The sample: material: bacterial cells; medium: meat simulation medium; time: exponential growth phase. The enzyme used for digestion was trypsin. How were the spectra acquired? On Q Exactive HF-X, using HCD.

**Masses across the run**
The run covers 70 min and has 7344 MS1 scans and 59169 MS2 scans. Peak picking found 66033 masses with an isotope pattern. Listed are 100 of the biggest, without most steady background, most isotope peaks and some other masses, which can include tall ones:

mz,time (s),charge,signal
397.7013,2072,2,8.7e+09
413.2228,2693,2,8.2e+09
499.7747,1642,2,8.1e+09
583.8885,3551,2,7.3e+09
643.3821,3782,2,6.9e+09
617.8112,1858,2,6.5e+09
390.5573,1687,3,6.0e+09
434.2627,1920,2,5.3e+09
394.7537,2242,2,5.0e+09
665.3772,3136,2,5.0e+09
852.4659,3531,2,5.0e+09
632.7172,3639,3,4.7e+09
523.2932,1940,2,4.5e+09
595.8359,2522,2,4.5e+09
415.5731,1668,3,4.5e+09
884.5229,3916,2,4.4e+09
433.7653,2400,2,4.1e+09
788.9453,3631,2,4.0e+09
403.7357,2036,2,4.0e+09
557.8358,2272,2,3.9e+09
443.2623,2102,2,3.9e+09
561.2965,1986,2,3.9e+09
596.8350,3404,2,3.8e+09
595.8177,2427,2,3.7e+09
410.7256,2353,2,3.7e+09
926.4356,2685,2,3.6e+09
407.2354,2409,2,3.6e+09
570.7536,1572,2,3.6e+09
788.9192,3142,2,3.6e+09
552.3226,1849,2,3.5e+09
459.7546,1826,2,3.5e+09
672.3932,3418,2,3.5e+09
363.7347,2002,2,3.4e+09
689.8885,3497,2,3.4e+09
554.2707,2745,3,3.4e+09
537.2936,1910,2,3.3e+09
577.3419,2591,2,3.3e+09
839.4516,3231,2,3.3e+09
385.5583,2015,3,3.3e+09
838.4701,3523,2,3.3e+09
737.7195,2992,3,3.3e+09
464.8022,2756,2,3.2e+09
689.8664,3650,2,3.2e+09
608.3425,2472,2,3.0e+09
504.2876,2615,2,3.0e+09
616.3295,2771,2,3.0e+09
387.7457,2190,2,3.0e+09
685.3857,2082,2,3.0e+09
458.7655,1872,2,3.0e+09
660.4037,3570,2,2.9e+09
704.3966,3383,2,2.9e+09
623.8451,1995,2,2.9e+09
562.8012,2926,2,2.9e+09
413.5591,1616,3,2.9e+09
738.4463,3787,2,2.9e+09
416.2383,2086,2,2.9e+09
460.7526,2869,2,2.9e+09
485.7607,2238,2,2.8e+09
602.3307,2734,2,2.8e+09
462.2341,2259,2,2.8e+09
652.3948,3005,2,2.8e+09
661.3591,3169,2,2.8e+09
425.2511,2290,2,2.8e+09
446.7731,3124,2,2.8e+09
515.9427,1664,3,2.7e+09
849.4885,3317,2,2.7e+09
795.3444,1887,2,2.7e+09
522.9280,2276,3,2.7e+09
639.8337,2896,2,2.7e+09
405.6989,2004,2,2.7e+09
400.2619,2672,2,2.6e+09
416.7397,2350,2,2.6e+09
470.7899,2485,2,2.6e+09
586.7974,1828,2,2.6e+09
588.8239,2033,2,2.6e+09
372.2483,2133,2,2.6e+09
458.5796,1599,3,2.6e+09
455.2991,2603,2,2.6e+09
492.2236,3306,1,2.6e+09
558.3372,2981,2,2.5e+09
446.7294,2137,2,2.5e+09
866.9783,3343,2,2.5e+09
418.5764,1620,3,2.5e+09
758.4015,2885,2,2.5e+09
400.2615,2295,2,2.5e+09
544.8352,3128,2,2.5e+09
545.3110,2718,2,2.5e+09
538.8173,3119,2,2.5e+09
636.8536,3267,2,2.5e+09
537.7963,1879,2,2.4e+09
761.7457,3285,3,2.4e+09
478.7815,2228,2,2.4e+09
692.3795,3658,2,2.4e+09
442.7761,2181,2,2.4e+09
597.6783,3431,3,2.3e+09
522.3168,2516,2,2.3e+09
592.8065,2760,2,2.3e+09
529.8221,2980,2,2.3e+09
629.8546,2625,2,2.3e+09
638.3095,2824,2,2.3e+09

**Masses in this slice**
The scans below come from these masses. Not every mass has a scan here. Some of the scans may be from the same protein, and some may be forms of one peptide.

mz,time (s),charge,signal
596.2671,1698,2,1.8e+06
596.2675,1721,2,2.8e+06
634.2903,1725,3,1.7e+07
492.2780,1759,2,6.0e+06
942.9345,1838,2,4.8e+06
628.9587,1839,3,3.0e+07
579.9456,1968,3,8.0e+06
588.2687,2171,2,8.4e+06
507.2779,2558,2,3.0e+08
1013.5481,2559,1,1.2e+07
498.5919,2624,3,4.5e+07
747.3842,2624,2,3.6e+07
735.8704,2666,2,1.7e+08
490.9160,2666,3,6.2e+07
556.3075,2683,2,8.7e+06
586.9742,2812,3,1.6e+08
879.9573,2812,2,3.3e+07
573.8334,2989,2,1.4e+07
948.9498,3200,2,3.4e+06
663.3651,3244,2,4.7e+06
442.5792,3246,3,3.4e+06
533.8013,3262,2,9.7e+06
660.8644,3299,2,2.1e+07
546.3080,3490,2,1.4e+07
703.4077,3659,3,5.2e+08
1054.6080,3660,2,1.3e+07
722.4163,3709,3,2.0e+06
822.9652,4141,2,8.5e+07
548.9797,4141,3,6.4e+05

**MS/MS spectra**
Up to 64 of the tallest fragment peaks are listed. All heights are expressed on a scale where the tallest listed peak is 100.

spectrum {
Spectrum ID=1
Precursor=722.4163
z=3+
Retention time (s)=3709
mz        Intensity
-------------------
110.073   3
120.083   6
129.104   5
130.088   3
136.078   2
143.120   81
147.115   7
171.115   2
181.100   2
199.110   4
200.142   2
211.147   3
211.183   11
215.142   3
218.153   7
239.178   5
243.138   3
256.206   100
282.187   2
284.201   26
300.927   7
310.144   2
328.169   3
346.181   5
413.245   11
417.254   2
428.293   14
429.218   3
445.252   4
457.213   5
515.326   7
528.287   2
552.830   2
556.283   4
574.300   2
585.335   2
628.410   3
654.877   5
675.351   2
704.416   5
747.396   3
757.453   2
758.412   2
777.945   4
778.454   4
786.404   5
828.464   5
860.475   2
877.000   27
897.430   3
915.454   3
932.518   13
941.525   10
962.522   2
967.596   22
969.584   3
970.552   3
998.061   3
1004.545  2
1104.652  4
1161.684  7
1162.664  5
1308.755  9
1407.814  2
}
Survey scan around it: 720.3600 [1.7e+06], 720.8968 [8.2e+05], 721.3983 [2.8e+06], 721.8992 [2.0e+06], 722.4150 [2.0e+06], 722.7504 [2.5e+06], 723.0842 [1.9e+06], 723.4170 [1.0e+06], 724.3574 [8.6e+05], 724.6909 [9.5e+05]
Explained peaks: y1 = 147.115, y2 = 218.153, y4 = 428.293, y5 = 515.326, y6 = 628.410, y7 = 757.453, y9 = 967.596, y10 = 1104.652, y10(2+) = 552.830, y11 = 1161.684, y12 = 1308.755, y12(2+) = 654.877, y13 = 1407.814, y13(2+) = 704.416, y14(2+) = 777.945, y15(2+) = 828.464, y16(2+) = 877.000, y17(2+) = 941.525, y18(2+) = 998.061, b1 = 171.115, b2 = 284.201, b3 = 413.245, b6 = 758.412, b8 = 1004.545, y1-H2O = 129.104, y1-NH3 = 130.088, y2-H2O = 200.142, y17-H2O(2+) = 932.518, b15-H2O(2+) = 860.475, a1 = 143.120, a2 = 256.206, int PT-H2O = 181.100, int PT = 199.110, int PL = 211.147, int IE-CO = 215.142, int IE = 243.138, int PLA = 282.187, int PTF-H2O = 328.169, int PTF = 346.181, int PTFV = 445.252, H immonium = 110.073, F immonium = 120.083, y14(2+) M+1 = 778.454
Suggested sequence: (cam)-LIEPTFVFGHPLEISPLAK
Confidence: 85%
Close rivals: something else, probability 15%

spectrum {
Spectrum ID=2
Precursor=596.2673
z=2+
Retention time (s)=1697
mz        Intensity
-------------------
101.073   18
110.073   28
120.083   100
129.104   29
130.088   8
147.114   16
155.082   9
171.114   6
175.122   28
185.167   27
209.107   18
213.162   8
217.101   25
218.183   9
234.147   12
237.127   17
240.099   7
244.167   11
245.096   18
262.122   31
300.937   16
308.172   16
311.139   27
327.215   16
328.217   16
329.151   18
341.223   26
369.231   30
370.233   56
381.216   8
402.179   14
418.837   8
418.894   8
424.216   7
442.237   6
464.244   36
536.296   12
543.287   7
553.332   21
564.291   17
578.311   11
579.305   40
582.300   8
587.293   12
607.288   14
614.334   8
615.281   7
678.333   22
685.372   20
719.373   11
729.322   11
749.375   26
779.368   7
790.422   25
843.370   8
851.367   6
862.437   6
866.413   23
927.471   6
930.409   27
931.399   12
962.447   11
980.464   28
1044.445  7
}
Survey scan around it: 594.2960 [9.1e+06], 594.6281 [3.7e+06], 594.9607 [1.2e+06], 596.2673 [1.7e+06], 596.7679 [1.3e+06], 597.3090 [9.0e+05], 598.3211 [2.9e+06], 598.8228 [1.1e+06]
Explained peaks: y1 = 147.114, y2 = 234.147, y3 = 381.216, y5 = 615.281, y6 = 729.322, y7 = 843.370, y8 = 930.409, y9 = 1044.445, b2 = 262.122, y1-H2O = 129.104, y1-NH3 = 130.088, y7-CH4SO = 779.368, b2-NH3 = 245.096, F immonium = 120.083
Suggested sequence: FNSNNSM(ox)FSK
Confidence: 99%

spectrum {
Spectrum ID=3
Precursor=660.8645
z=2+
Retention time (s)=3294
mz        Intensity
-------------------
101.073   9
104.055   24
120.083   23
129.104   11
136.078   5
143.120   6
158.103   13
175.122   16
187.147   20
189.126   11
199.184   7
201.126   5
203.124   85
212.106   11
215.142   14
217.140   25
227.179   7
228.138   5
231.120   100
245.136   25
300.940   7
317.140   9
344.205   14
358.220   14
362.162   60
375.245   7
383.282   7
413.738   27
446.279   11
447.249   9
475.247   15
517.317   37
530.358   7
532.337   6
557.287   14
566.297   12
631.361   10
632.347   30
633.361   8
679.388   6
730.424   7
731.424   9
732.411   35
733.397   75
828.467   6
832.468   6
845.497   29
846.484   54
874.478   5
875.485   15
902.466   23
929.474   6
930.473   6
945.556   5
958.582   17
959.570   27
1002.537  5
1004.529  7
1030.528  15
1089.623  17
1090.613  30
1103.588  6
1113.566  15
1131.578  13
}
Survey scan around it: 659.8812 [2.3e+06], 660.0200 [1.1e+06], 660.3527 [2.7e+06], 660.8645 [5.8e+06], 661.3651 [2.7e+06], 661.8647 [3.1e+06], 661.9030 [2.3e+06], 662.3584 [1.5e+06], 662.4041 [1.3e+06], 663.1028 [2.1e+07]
Explained peaks: y1 = 175.122, y3 = 375.245, y4 = 446.279, y5 = 517.317, y6 = 632.347, y7 = 733.397, y8 = 846.484, y9 = 959.570, y10 = 1090.613, b2 = 231.120, b3 = 362.162, b4 = 475.247, y8-H2O = 828.467, a2 = 203.124, a4 = 447.249, int LT-CO = 187.147, int LL-CO = 199.184, int SI = 201.126, int LT = 215.142, int ML-CO = 217.140, int LL = 227.179, int ML = 245.136, int VML = 344.205, int MLL = 358.220, M immonium = 104.055
Suggested sequence: MVMLLTN(deam)AASIR
Confidence: 98%

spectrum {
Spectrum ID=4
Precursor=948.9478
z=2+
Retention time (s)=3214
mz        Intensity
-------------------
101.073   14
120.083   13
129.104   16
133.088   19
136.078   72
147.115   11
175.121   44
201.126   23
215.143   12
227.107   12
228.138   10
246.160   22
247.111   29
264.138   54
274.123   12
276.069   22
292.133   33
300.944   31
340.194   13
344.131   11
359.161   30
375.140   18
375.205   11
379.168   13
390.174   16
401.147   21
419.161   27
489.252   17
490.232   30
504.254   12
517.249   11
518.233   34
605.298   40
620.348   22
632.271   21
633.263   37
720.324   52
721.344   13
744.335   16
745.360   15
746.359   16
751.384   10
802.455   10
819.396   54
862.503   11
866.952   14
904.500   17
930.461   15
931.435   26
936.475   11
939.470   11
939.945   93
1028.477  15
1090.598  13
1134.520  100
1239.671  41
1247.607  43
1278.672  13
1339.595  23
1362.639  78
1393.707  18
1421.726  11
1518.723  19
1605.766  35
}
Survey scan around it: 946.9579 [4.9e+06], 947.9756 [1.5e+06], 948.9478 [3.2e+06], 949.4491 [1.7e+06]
Explained peaks: y1 = 175.121, y2 = 246.160, y3 = 375.205, y4 = 504.254, y5 = 605.298, y6 = 720.324, y7 = 819.396, y9 = 1134.520, y10 = 1247.607, y11 = 1362.639, y13 = 1518.723, y14 = 1605.766, b2 = 292.133, b3 = 379.168, b2-H2O = 274.123, b4-NH3 = 419.161, b5-H2O = 517.249, b5-NH3 = 518.233, b6-H2O = 632.271, b6-NH3 = 633.263, b7-H2O = 745.360, b8-H2O = 931.435, a1 = 101.073, a2 = 264.138, p-H2O(2+) = 939.945, int SGVD = 359.161, Y immonium = 136.078
Suggested sequence: QYSGVDLWEVDTEEAR
Confidence: 99%

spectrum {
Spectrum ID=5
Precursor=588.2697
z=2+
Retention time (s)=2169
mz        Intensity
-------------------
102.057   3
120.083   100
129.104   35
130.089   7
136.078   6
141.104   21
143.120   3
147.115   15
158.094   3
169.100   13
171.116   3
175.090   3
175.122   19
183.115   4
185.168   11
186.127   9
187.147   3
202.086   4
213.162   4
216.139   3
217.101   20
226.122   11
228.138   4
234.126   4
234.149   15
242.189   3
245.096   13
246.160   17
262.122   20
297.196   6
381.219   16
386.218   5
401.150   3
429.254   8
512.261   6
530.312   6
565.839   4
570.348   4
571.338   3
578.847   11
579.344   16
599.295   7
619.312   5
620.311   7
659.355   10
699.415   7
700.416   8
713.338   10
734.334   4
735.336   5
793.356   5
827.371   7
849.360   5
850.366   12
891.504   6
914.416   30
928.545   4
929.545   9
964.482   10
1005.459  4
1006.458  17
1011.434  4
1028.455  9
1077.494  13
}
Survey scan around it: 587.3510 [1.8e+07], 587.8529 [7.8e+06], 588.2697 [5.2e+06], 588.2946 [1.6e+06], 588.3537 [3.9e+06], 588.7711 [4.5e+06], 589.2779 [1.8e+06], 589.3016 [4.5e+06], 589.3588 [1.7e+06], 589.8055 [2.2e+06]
Against scan 2, this peptide measures about 16.00 Da lighter. Recurring here: that scan's b2, y1, y2 and y3. Shifted by that mass: that scan's y5 to 599.295, y6 to 713.338, y8 to 914.416, y9 to 1028.455.
Explained peaks: y1 = 147.115, y2 = 234.149, y3 = 381.219, y4 = 512.261, y5 = 599.295, y6 = 713.338, y8 = 914.416, y9 = 1028.455, b2 = 262.122, y1-H2O = 129.104, y1-NH3 = 130.089, y2-H2O = 216.139, y9-NH3 = 1011.434, b2-NH3 = 245.096, a2 = 234.126, int NS = 202.086, F immonium = 120.083
Suggested sequence: FNSNNSMFSK
Confidence: 99%

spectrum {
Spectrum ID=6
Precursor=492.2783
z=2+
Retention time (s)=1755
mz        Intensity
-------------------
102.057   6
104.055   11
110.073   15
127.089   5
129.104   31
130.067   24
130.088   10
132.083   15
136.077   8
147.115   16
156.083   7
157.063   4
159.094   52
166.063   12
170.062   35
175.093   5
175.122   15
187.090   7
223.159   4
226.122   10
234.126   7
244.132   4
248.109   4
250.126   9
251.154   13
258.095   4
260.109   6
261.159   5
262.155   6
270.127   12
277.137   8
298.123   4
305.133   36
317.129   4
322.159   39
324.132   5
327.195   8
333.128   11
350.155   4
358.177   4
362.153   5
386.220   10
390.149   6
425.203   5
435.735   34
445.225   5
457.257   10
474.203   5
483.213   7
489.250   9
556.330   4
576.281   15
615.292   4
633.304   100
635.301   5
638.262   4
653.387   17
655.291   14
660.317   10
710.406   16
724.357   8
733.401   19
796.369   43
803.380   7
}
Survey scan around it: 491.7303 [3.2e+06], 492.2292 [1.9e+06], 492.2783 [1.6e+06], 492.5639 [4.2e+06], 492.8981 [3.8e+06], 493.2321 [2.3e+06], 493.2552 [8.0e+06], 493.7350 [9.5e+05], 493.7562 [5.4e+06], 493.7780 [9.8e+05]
Explained peaks: no ion series assigned
Suggested sequence: no confident match

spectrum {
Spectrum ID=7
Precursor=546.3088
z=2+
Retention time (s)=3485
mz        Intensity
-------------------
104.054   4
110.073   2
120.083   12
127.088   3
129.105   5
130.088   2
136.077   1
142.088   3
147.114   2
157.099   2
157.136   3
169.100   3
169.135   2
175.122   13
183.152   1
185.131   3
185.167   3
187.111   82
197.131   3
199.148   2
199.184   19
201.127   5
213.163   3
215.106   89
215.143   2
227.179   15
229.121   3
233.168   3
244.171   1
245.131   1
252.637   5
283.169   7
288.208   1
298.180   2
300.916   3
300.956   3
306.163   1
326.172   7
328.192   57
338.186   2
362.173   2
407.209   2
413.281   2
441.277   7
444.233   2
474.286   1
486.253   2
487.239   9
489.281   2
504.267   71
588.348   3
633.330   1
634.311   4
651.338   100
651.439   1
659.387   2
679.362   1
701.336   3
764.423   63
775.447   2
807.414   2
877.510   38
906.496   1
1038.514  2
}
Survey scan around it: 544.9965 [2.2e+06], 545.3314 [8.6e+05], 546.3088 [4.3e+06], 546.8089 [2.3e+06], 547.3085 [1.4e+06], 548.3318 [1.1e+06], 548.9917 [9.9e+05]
Explained peaks: y1 = 175.122, y2 = 306.163, y3 = 407.209, y4 = 504.267, y4(2+) = 252.637, y5 = 651.338, y5(2+) = 326.172, y6 = 764.423, y7 = 877.510, b2 = 215.106, b3 = 328.192, b4 = 441.277, b5 = 588.348, y4-H2O = 486.253, y4-NH3 = 487.239, y5-H2O = 633.330, y5-NH3 = 634.311, a2 = 187.111, a4 = 413.281, int VL-CO = 185.167, int LL-CO = 199.184, int VL = 213.163, int LL = 227.179, int FP = 245.131, M immonium = 104.054, F immonium = 120.083
Suggested sequence: DVLLFPTMR
Confidence: 99%

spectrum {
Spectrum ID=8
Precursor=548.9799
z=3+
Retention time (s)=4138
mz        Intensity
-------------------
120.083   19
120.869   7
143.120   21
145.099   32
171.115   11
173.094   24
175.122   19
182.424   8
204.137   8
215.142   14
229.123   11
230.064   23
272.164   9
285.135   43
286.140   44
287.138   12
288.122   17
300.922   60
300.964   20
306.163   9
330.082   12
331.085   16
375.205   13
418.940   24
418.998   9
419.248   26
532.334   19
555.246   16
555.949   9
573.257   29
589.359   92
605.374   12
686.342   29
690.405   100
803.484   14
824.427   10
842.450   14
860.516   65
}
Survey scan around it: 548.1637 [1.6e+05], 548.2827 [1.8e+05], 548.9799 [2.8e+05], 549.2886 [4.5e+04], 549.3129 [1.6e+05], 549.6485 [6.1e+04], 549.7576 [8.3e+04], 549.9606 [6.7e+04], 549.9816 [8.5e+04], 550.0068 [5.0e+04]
Explained peaks: y1 = 175.122, y2 = 306.163, y3 = 419.248, y4 = 532.334, y5 = 589.359, y6 = 690.405, y7 = 803.484, y8 = 860.516, b2 = 173.094, b3 = 288.122, b6 = 573.257, b7 = 686.342, b6-H2O = 555.246, b9-H2O = 824.427, a2 = 145.099, int LG-CO = 143.120, int LG = 171.115, int IT = 215.142, int DL = 229.123, int GIT = 272.164
Suggested sequence: TADLGDIVGITGLLMR
Confidence: 99%

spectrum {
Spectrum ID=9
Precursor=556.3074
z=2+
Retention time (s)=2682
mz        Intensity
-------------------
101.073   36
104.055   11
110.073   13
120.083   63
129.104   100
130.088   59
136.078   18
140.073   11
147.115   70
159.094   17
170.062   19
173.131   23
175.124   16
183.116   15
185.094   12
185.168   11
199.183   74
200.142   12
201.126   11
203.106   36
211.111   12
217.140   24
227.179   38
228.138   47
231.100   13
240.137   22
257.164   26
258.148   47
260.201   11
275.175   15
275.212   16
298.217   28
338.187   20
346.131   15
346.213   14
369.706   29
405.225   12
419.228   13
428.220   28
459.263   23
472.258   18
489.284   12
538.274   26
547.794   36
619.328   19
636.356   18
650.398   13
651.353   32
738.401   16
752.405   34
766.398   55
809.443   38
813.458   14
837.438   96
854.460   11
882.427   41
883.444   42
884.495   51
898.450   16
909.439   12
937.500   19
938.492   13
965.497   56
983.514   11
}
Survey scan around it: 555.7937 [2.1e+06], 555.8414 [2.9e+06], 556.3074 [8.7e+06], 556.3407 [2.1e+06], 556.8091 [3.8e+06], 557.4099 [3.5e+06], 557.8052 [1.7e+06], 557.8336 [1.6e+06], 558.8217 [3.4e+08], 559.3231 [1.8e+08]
Explained peaks: y1 = 147.115, y2 = 275.175, y3 = 346.213, b2 = 201.126, b4 = 472.258, b5 = 619.328, b6 = 766.398, b7 = 837.438, b8 = 965.497, y1-H2O = 129.104, y1-NH3 = 130.088, y2-H2O = 257.164, y2-NH3 = 258.148, b2-H2O = 183.116, a2 = 173.131, a6 = 738.401, a7 = 809.443, a8 = 937.500, p-NH3(2+) = 547.794, Q immonium = 101.073, F immonium = 120.083
Suggested sequence: SLRDFFAQK
Confidence: 99%
Another precursor seems to contribute: LLAYFIDKK [z=2] - b2 = 227.179, y2 = 275.212, b3 = 298.217, y5 = 650.398, y6 = 813.458, y7 = 884.495

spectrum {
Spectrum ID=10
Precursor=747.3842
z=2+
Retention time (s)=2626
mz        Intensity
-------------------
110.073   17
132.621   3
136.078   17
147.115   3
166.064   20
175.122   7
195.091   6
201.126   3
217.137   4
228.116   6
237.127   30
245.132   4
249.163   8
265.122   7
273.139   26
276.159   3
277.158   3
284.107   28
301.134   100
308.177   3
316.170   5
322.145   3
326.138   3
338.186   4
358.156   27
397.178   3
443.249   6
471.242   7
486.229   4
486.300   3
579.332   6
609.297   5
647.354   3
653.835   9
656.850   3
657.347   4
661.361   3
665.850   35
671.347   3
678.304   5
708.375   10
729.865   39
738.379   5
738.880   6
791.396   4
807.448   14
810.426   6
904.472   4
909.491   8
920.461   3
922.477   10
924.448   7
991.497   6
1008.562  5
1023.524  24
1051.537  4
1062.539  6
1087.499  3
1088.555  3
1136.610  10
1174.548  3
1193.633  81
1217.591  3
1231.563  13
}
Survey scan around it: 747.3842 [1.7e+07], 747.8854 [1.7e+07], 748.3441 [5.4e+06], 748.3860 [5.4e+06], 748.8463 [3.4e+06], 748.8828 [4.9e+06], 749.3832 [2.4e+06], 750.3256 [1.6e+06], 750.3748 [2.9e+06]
Explained peaks: y1 = 175.122, y2 = 338.186, y4 = 579.332, y5 = 708.375, y6 = 807.448, y7 = 922.477, y8 = 1023.524, y9 = 1136.610, y10 = 1193.633, y11(2+) = 665.850, b2 = 301.134, b3 = 358.156, b4 = 471.242, y7-H2O = 904.472, y11-H2O(2+) = 656.850, a2 = 273.139, a4 = 443.249, p-H2O(2+) = 738.379, int HG = 195.091, int IY-CO = 249.163, int IY = 277.158, int HGL = 308.177, H immonium = 110.073, Y immonium = 136.078, y11-H2O(2+) M+1 = 657.347, p-H2O(2+) M+1 = 738.880
Suggested sequence: YHGLTDVEQIYR
Confidence: 99%
Another precursor seems to contribute: TYGSYSEVFADEK [z=2] - y1 = 147.115, b2 = 265.122, y2 = 276.159, b3 = 322.145, y5 = 609.297, y8 = 924.448, y10 = 1174.548, y11 = 1231.563

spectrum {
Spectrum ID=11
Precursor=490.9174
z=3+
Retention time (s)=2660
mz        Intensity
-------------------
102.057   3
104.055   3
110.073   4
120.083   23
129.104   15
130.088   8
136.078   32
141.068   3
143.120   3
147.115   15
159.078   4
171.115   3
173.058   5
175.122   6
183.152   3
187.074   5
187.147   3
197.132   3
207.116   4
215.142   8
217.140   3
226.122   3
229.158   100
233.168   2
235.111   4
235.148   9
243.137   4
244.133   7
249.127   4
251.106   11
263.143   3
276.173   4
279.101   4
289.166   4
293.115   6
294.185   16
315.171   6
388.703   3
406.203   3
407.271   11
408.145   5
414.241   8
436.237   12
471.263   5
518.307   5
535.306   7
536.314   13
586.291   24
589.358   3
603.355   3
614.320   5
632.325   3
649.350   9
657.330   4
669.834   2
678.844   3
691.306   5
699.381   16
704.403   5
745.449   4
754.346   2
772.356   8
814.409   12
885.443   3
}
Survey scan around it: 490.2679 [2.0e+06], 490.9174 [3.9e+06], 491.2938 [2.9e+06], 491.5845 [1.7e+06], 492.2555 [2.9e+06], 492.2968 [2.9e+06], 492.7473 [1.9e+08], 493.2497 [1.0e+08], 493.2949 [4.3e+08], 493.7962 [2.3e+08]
Explained peaks: y1 = 147.115, y2 = 294.185, y3 = 407.271, y4 = 536.314, y5 = 699.381, y6 = 814.409, y7 = 885.443, b2 = 244.133, b3 = 315.171, b4 = 414.241, b5 = 471.263, b6 = 586.291, b7 = 657.330, b8 = 772.356, y1-H2O = 129.104, y1-NH3 = 130.088, y2-H2O = 276.173, y4-H2O = 518.307, b2-H2O = 226.122, b8-H2O = 754.346, int AV-CO = 143.120, int DA-CO = 159.078, int AV = 171.115, int GD = 173.058, int DA = 187.074, int EL-CO = 215.142, int EL = 243.137, int DY-CO = 251.106, int DY = 279.101, int YE = 293.115, int YEL = 406.203, int DYE = 408.145, E immonium = 102.057, F immonium = 120.083, Y immonium = 136.078
Suggested sequence: KDAVGDADYELFK
Confidence: 99%

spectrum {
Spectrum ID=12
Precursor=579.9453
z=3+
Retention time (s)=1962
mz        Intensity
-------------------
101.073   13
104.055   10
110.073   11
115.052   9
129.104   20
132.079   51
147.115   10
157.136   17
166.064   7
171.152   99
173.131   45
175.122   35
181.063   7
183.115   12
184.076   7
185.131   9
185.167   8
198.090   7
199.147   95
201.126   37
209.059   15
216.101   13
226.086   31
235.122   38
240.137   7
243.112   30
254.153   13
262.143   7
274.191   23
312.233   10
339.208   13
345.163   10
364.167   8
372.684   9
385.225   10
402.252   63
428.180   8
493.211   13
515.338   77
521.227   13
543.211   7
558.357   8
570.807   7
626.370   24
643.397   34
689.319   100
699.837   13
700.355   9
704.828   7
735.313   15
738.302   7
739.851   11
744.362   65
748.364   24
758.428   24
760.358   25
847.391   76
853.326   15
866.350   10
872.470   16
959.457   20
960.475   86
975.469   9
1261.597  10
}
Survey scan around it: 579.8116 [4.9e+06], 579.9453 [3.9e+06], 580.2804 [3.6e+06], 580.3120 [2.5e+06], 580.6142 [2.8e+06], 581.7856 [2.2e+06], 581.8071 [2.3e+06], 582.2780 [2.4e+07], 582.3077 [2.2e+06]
Explained peaks: y1 = 175.122, y2 = 274.191, y3 = 402.252, y4 = 515.338, y5 = 643.397, y6 = 758.428, y7 = 872.470, y10 = 1261.597, y11(2+) = 699.837, y12(2+) = 748.364, b2 = 243.112, b6 = 735.313, b7 = 866.350, y3-NH3 = 385.225, y5-NH3 = 626.370, y12-NH3(2+) = 739.851, b2-NH3 = 226.086, int PHE = 364.167, int PHEE = 493.211, int PHEEMN = 738.302, Q immonium = 101.073, M immonium = 104.055, H immonium = 110.073
Suggested sequence: NQPHEEMNDQLQVR
Confidence: 99%

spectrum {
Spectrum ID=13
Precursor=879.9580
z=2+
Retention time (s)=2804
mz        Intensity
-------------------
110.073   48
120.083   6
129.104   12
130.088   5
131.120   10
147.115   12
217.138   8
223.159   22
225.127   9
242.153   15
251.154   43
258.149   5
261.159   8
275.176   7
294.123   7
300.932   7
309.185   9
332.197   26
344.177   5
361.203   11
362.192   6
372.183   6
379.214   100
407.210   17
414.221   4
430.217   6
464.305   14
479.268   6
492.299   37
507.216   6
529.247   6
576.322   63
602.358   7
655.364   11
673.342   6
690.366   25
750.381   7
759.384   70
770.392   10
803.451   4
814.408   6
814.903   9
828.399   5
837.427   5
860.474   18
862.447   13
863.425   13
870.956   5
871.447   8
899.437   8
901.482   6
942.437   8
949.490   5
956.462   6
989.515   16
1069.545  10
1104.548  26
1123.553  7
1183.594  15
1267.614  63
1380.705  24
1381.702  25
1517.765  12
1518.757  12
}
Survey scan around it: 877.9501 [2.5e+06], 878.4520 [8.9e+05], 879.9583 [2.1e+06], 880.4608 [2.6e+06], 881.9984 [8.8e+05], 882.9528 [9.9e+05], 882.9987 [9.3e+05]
Explained peaks: y1 = 147.115, y2 = 275.176, y3 = 332.197, y4 = 479.268, y5 = 576.322, y6 = 690.366, y7 = 803.451, y8 = 860.474, y9 = 989.515, y10 = 1104.548, y11 = 1267.614, y12 = 1380.705, y13 = 1517.765, y13(2+) = 759.384, b2 = 242.153, b3 = 379.214, b4 = 492.299, b5 = 655.364, b6 = 770.392, b7 = 899.437, b8 = 956.462, b9 = 1069.545, b10 = 1183.594, y1-H2O = 129.104, y1-NH3 = 130.088, y2-NH3 = 258.149, y6-NH3 = 673.342, y13-H2O(2+) = 750.381, y14-H2O(2+) = 814.408, y14-NH3(2+) = 814.903, b2-NH3 = 225.127, b3-H2O = 361.203, a4 = 464.305, p-H2O(2+) = 870.956, p-NH3(2+) = 871.447, int HL-CO = 223.159, int HL = 251.154, int HLY = 414.221, int PFGQ = 430.217, int HLYD = 529.247, H immonium = 110.073, F immonium = 120.083, y12 M+1 = 1381.702, y13 M+1 = 1518.757
Suggested sequence: LQHLYDEGINPFGQK
Confidence: 99%

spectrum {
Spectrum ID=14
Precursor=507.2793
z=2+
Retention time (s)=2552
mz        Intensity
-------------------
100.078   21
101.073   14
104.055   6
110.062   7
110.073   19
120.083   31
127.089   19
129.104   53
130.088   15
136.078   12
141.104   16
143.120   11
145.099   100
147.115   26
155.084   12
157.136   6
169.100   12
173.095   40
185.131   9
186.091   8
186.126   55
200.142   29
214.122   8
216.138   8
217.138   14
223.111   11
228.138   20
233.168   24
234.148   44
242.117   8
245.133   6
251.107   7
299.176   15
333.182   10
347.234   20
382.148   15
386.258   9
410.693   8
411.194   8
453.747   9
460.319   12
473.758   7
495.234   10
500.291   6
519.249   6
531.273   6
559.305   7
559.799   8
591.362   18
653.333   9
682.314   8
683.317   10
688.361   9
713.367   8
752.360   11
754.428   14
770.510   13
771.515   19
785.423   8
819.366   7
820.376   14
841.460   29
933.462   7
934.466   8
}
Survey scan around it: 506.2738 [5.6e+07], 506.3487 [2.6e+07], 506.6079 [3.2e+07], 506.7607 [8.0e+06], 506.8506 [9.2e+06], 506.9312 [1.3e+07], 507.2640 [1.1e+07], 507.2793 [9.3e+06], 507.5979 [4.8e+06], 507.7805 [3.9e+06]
Explained peaks: y1 = 147.115, y2 = 234.148, y3 = 347.234, y4 = 460.319, y5 = 591.362, y6 = 754.428, y7 = 841.460, b2 = 173.095, y1-H2O = 129.104, y1-NH3 = 130.088, y2-H2O = 216.138, b2-H2O = 155.084, b3-H2O = 242.117, a2 = 145.099, int SYM = 382.148, int SYMI = 495.234, M immonium = 104.055, Y immonium = 136.078
Suggested sequence: ATSYMILSK
Confidence: 99%

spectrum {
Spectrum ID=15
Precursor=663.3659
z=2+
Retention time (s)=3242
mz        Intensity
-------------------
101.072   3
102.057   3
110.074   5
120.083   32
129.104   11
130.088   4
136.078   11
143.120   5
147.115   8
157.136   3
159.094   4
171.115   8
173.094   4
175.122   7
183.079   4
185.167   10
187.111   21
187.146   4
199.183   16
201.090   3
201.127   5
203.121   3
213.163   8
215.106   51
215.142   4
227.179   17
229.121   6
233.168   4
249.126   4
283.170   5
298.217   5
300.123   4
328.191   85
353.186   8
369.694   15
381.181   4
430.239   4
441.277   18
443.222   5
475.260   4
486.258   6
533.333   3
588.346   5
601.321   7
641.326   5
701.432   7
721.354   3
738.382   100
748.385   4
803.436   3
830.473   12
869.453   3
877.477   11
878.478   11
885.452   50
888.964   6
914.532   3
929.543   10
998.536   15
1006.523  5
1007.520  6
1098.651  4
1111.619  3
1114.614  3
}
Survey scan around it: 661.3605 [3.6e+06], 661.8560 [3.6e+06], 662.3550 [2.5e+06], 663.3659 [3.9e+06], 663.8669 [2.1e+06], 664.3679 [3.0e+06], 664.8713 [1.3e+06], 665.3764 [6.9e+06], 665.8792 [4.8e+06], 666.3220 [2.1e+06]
Compared with scan 7, this peptide measures about 234.11 Da heavier. Recurring here: that scan's b2, b3, b4 and b5. Moved by the same mass, divided by the ion's charge: that scan's y3 to 641.326 (y5 here), y4 to 738.382 (y6 here), y4(2+) to 369.694 (y6(2+) here), y5 to 885.452 (y7 here), y6 to 998.536 (y8 here).
Explained peaks: y5 = 641.326, y6 = 738.382, y6(2+) = 369.694, y7 = 885.452, y8 = 998.536, y9 = 1111.619, b2 = 215.106, b3 = 328.191, b4 = 441.277, b5 = 588.346, y6-NH3 = 721.354, a2 = 187.111, int VL-CO = 185.167, int LL-CO = 199.183, int VL = 213.163, int LL = 227.179, int PTMR = 486.258, H immonium = 110.074, F immonium = 120.083
Suggested sequence: DVLLFPTMRPH
Confidence: 99%

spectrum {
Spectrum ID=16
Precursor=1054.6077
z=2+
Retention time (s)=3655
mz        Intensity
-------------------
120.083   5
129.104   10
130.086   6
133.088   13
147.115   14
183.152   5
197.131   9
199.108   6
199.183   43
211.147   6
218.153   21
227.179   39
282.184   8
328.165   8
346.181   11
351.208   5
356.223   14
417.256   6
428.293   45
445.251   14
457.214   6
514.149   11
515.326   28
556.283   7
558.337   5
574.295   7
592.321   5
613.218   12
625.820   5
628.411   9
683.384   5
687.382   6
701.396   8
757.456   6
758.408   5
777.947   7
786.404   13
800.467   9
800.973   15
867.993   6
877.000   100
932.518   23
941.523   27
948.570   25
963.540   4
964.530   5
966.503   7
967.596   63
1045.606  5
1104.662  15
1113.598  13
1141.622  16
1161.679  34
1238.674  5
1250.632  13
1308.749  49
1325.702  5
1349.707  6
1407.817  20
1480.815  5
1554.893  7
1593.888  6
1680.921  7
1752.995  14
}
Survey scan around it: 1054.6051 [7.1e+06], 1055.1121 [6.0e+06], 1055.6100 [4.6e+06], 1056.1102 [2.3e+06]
Against scan 1, this peptide measures about 57.03 Da lighter. Recurring here: scan 1's y9, y10, y11, y12, y13, y14(2+), y16(2+) and y17(2+). Shifted by that mass: that scan's b2 to 227.179, b3 to 356.223, b6 to 701.396.
Explained peaks: y1 = 147.115, y2 = 218.153, y4 = 428.293, y5 = 515.326, y6 = 628.411, y7 = 757.456, y9 = 967.596, y10 = 1104.662, y11 = 1161.679, y12 = 1308.749, y13 = 1407.817, y14 = 1554.893, y14(2+) = 777.947, y16 = 1752.995, y16(2+) = 877.000, y17(2+) = 941.523, b2 = 227.179, b3 = 356.223, b6 = 701.396, b7 = 800.467, b10 = 1141.622, b11 = 1238.674, b13 = 1480.815, b14 = 1593.888, b15 = 1680.921, y1-H2O = 129.104, y1-NH3 = 130.086, y16-H2O(2+) = 867.993, y17-H2O(2+) = 932.518, b6-H2O = 683.384, a2 = 199.183, p-H2O(2+) = 1045.606, int PL-CO = 183.152, int PL = 211.147, int PLA = 282.184, int PTF = 346.181, int PTFV = 445.251, int PTFVF = 592.321, F immonium = 120.083
Suggested sequence: LIEPTFVFGHPLEISPLAK
Confidence: 99%

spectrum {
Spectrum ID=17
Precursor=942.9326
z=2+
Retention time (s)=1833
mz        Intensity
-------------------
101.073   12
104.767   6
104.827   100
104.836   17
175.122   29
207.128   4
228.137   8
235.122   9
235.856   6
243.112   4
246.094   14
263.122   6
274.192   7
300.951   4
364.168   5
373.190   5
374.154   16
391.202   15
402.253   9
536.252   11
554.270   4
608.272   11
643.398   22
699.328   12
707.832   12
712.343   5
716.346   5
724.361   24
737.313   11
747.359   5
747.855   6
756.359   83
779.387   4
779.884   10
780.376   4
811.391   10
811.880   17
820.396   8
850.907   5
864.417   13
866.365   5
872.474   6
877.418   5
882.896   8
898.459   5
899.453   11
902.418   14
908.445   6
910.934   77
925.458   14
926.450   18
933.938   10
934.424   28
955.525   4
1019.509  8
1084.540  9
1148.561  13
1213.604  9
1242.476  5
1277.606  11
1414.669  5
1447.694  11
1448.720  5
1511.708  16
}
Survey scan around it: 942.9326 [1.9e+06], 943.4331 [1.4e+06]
Compared with scan 12, the neutral mass is about 147.04 Da heavier. Recurring here: scan 12's y1, y2, y3, y5 and y7.
Explained peaks: y1 = 175.122, y2 = 274.192, y3 = 402.253, y5 = 643.398, y7 = 872.474, y8 = 1019.509, y9 = 1148.561, y10 = 1277.606, y11 = 1414.669, y11(2+) = 707.832, y12 = 1511.708, y12(2+) = 756.359, y13(2+) = 820.396, y14(2+) = 877.418, b2 = 246.094, b3 = 374.154, b5 = 608.272, b6 = 737.313, b7 = 866.365, b10 = 1242.476, y10-CH4SO = 1213.604, y11-NH3(2+) = 699.328, y12-CH4SO(2+) = 724.361, y12-H2O(2+) = 747.359, y12-NH3(2+) = 747.855, y13-H2O(2+) = 811.391, y13-NH3(2+) = 811.880, p-CH4SO(2+) = 910.934, p-H2O(2+) = 933.938, p-NH3(2+) = 934.424, int PHE = 364.168, Q immonium = 101.073
Suggested sequence: MNQPHEEM(ox)NDQLQVR
Confidence: 99%

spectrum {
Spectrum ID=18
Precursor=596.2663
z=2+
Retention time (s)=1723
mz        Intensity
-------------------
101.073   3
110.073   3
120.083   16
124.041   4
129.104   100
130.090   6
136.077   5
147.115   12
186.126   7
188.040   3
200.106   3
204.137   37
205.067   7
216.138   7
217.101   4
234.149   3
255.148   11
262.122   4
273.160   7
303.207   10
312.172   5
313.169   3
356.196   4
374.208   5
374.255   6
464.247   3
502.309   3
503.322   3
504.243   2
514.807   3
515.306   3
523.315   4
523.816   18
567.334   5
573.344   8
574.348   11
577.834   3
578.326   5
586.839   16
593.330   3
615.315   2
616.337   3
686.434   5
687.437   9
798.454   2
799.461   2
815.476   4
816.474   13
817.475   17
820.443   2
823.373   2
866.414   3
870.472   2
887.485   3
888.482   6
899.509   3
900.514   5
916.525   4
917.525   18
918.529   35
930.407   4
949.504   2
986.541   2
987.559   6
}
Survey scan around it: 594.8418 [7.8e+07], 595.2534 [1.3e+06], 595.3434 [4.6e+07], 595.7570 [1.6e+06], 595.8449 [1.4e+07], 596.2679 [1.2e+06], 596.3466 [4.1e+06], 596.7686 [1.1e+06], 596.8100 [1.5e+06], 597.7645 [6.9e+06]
Same precursor as scan 2 and at about the same time. The peaks in common include scan 2's b2, y1, y2 and y8.
Explained peaks: y1 = 147.115, y2 = 234.149, y8 = 930.407, b2 = 262.122, y2-H2O = 216.138, y4-CH4SO = 464.247, F immonium = 120.083
Suggested sequence: FNSNNSM(ox)FSK
Confidence: 85%
Close rivals: something else, probability 15%

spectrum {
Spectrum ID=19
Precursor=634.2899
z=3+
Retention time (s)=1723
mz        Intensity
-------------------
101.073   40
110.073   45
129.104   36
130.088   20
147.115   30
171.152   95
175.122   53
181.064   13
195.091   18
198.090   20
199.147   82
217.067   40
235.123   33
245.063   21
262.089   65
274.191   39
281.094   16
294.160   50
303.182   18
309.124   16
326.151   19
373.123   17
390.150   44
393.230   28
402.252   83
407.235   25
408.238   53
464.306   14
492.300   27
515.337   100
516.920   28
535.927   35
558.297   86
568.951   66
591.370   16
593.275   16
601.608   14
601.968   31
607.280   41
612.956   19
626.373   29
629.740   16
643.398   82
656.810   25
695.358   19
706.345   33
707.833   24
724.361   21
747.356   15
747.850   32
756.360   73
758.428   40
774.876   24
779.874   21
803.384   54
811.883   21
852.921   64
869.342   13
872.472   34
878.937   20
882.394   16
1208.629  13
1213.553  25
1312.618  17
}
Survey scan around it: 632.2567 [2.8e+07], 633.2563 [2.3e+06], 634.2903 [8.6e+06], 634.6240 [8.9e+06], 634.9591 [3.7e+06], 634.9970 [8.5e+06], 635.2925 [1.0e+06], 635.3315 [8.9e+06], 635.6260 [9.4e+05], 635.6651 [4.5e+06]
Relative to scan 17, the neutral mass is about 16.00 Da heavier. Recurring here: that scan's y1, y2, y3, y5, y7, y11(2+) and y12(2+). Shifted by that mass: scan 17's b2 to 262.089, b3 to 390.150.
Explained peaks: y1 = 175.122, y2 = 274.191, y3 = 402.252, y4 = 515.337, y5 = 643.398, y6 = 758.428, y7 = 872.472, y11(2+) = 707.833, y12(2+) = 756.360, b2 = 262.089, b3 = 390.150, b10(2+) = 629.740, y5-NH3 = 626.373, y12-CH4SO(2+) = 724.361, y12-H2O(2+) = 747.356, y12-NH3(2+) = 747.850, y13-NH3(2+) = 811.883, b2-CH4SO = 198.090, b2-NH3 = 245.063, b3-CH4SO = 326.151, b3-NH3 = 373.123, p-CH4SO(3+) = 612.956, Q immonium = 101.073, H immonium = 110.073
Suggested sequence: M(ox)NQPHEEM(ox)NDQLQVR
Confidence: 99%
Another precursor seems to contribute: VVVGHVVTC(cam)EQHPNAEK [z=3] - y1 = 147.115, b2 = 199.147, b5 = 492.300, y5 = 558.297, b6 = 591.370, y6 = 695.358, b11 = 1208.629, y11 = 1312.618

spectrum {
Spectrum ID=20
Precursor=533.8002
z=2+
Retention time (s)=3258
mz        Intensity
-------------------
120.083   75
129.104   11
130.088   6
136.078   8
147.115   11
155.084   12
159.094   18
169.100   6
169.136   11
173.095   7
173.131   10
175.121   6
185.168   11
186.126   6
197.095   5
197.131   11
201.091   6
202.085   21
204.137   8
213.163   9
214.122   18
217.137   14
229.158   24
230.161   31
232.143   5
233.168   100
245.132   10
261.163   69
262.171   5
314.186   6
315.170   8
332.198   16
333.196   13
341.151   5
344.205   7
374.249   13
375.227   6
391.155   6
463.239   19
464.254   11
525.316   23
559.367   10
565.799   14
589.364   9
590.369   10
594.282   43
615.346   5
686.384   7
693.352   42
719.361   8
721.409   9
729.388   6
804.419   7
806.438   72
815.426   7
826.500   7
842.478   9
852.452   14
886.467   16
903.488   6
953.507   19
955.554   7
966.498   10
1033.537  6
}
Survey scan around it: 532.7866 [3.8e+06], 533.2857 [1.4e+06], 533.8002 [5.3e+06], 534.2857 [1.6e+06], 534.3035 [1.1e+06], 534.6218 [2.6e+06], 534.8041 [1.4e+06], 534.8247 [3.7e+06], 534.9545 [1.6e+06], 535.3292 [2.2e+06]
Explained peaks: y1 = 147.115, y2 = 204.137, y3 = 332.198, y4 = 463.239, y5 = 594.282, y6 = 693.352, y7 = 806.438, y8 = 953.507, b2 = 261.163, b3 = 374.249, y1-H2O = 129.104, y1-NH3 = 130.088, y2-H2O = 186.126, y3-H2O = 314.186, y3-NH3 = 315.170, a2 = 233.168, int LV-CO = 185.168, int LV = 213.163, int LVM = 344.205, int MMQ = 391.155, F immonium = 120.083
Suggested sequence: IFLVMMQGK
Confidence: 99%

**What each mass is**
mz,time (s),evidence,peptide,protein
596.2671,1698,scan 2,FNSNNSM(ox)FSK,Rod shape-determining protein RodA (A0A1D2LX78)
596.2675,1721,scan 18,FNSNNSM(ox)FSK,Rod shape-determining protein RodA (A0A1D2LX78)
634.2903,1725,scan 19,M(ox)NQPHEEM(ox)NDQLQVR,lysS
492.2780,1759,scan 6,not assigned,-
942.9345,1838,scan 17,MNQPHEEM(ox)NDQLQVR,lysS
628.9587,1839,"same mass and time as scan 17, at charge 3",MNQPHEEM(ox)NDQLQVR,lysS
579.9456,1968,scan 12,NQPHEEMNDQLQVR,lysS
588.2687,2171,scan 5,FNSNNSMFSK,Rod shape-determining protein RodA (A0A1D2LX78)
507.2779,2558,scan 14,ATSYMILSK,lysS
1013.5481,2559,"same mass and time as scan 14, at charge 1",ATSYMILSK,lysS
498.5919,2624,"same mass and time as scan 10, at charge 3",YHGLTDVEQIYR,lysS
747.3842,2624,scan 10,YHGLTDVEQIYR,lysS
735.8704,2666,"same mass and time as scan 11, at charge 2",KDAVGDADYELFK,lysS
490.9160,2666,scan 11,KDAVGDADYELFK,lysS
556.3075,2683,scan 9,SLRDFFAQK,lysS
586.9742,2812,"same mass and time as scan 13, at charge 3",LQHLYDEGINPFGQK,lysS
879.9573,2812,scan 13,LQHLYDEGINPFGQK,lysS
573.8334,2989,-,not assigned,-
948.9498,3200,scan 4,QYSGVDLWEVDTEEAR,lysS
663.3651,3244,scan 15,DVLLFPTMRPH,lysS
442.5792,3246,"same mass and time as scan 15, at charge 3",DVLLFPTMRPH,lysS
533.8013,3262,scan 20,IFLVMMQGK,Rod shape-determining protein RodA (A0A1D2LX78)
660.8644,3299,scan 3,MVMLLTN(deam)AASIR,lysS
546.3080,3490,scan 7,DVLLFPTMR,lysS
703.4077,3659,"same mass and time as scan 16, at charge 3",LIEPTFVFGHPLEISPLAK,lysS
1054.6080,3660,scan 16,LIEPTFVFGHPLEISPLAK,lysS
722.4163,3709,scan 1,(cam)-LIEPTFVFGHPLEISPLAK,lysS
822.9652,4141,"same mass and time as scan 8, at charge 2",TADLGDIVGITGLLMR,lysS
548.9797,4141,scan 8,TADLGDIVGITGLLMR,lysS

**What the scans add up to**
- Scans 1, 3, 4, 7, 8, 9, 10, 11, 12, 13, 14, 15, 16, 17 and 19: 13 peptides of Lysine--tRNA ligase (lysS, A0A291BXU3). These scans cover residues 10-24, 28-42, 104-132, 142-150, 159-170, 195-203, 337-352, 384-402 and 482-504 of its 506 residues.
- Scans 2, 5, 18 and 20: 2 peptides of Rod shape-determining protein RodA (CNY62_08185, A0A1D2LX78). These scans cover residues 119-127 and 376-385 of its 410 residues.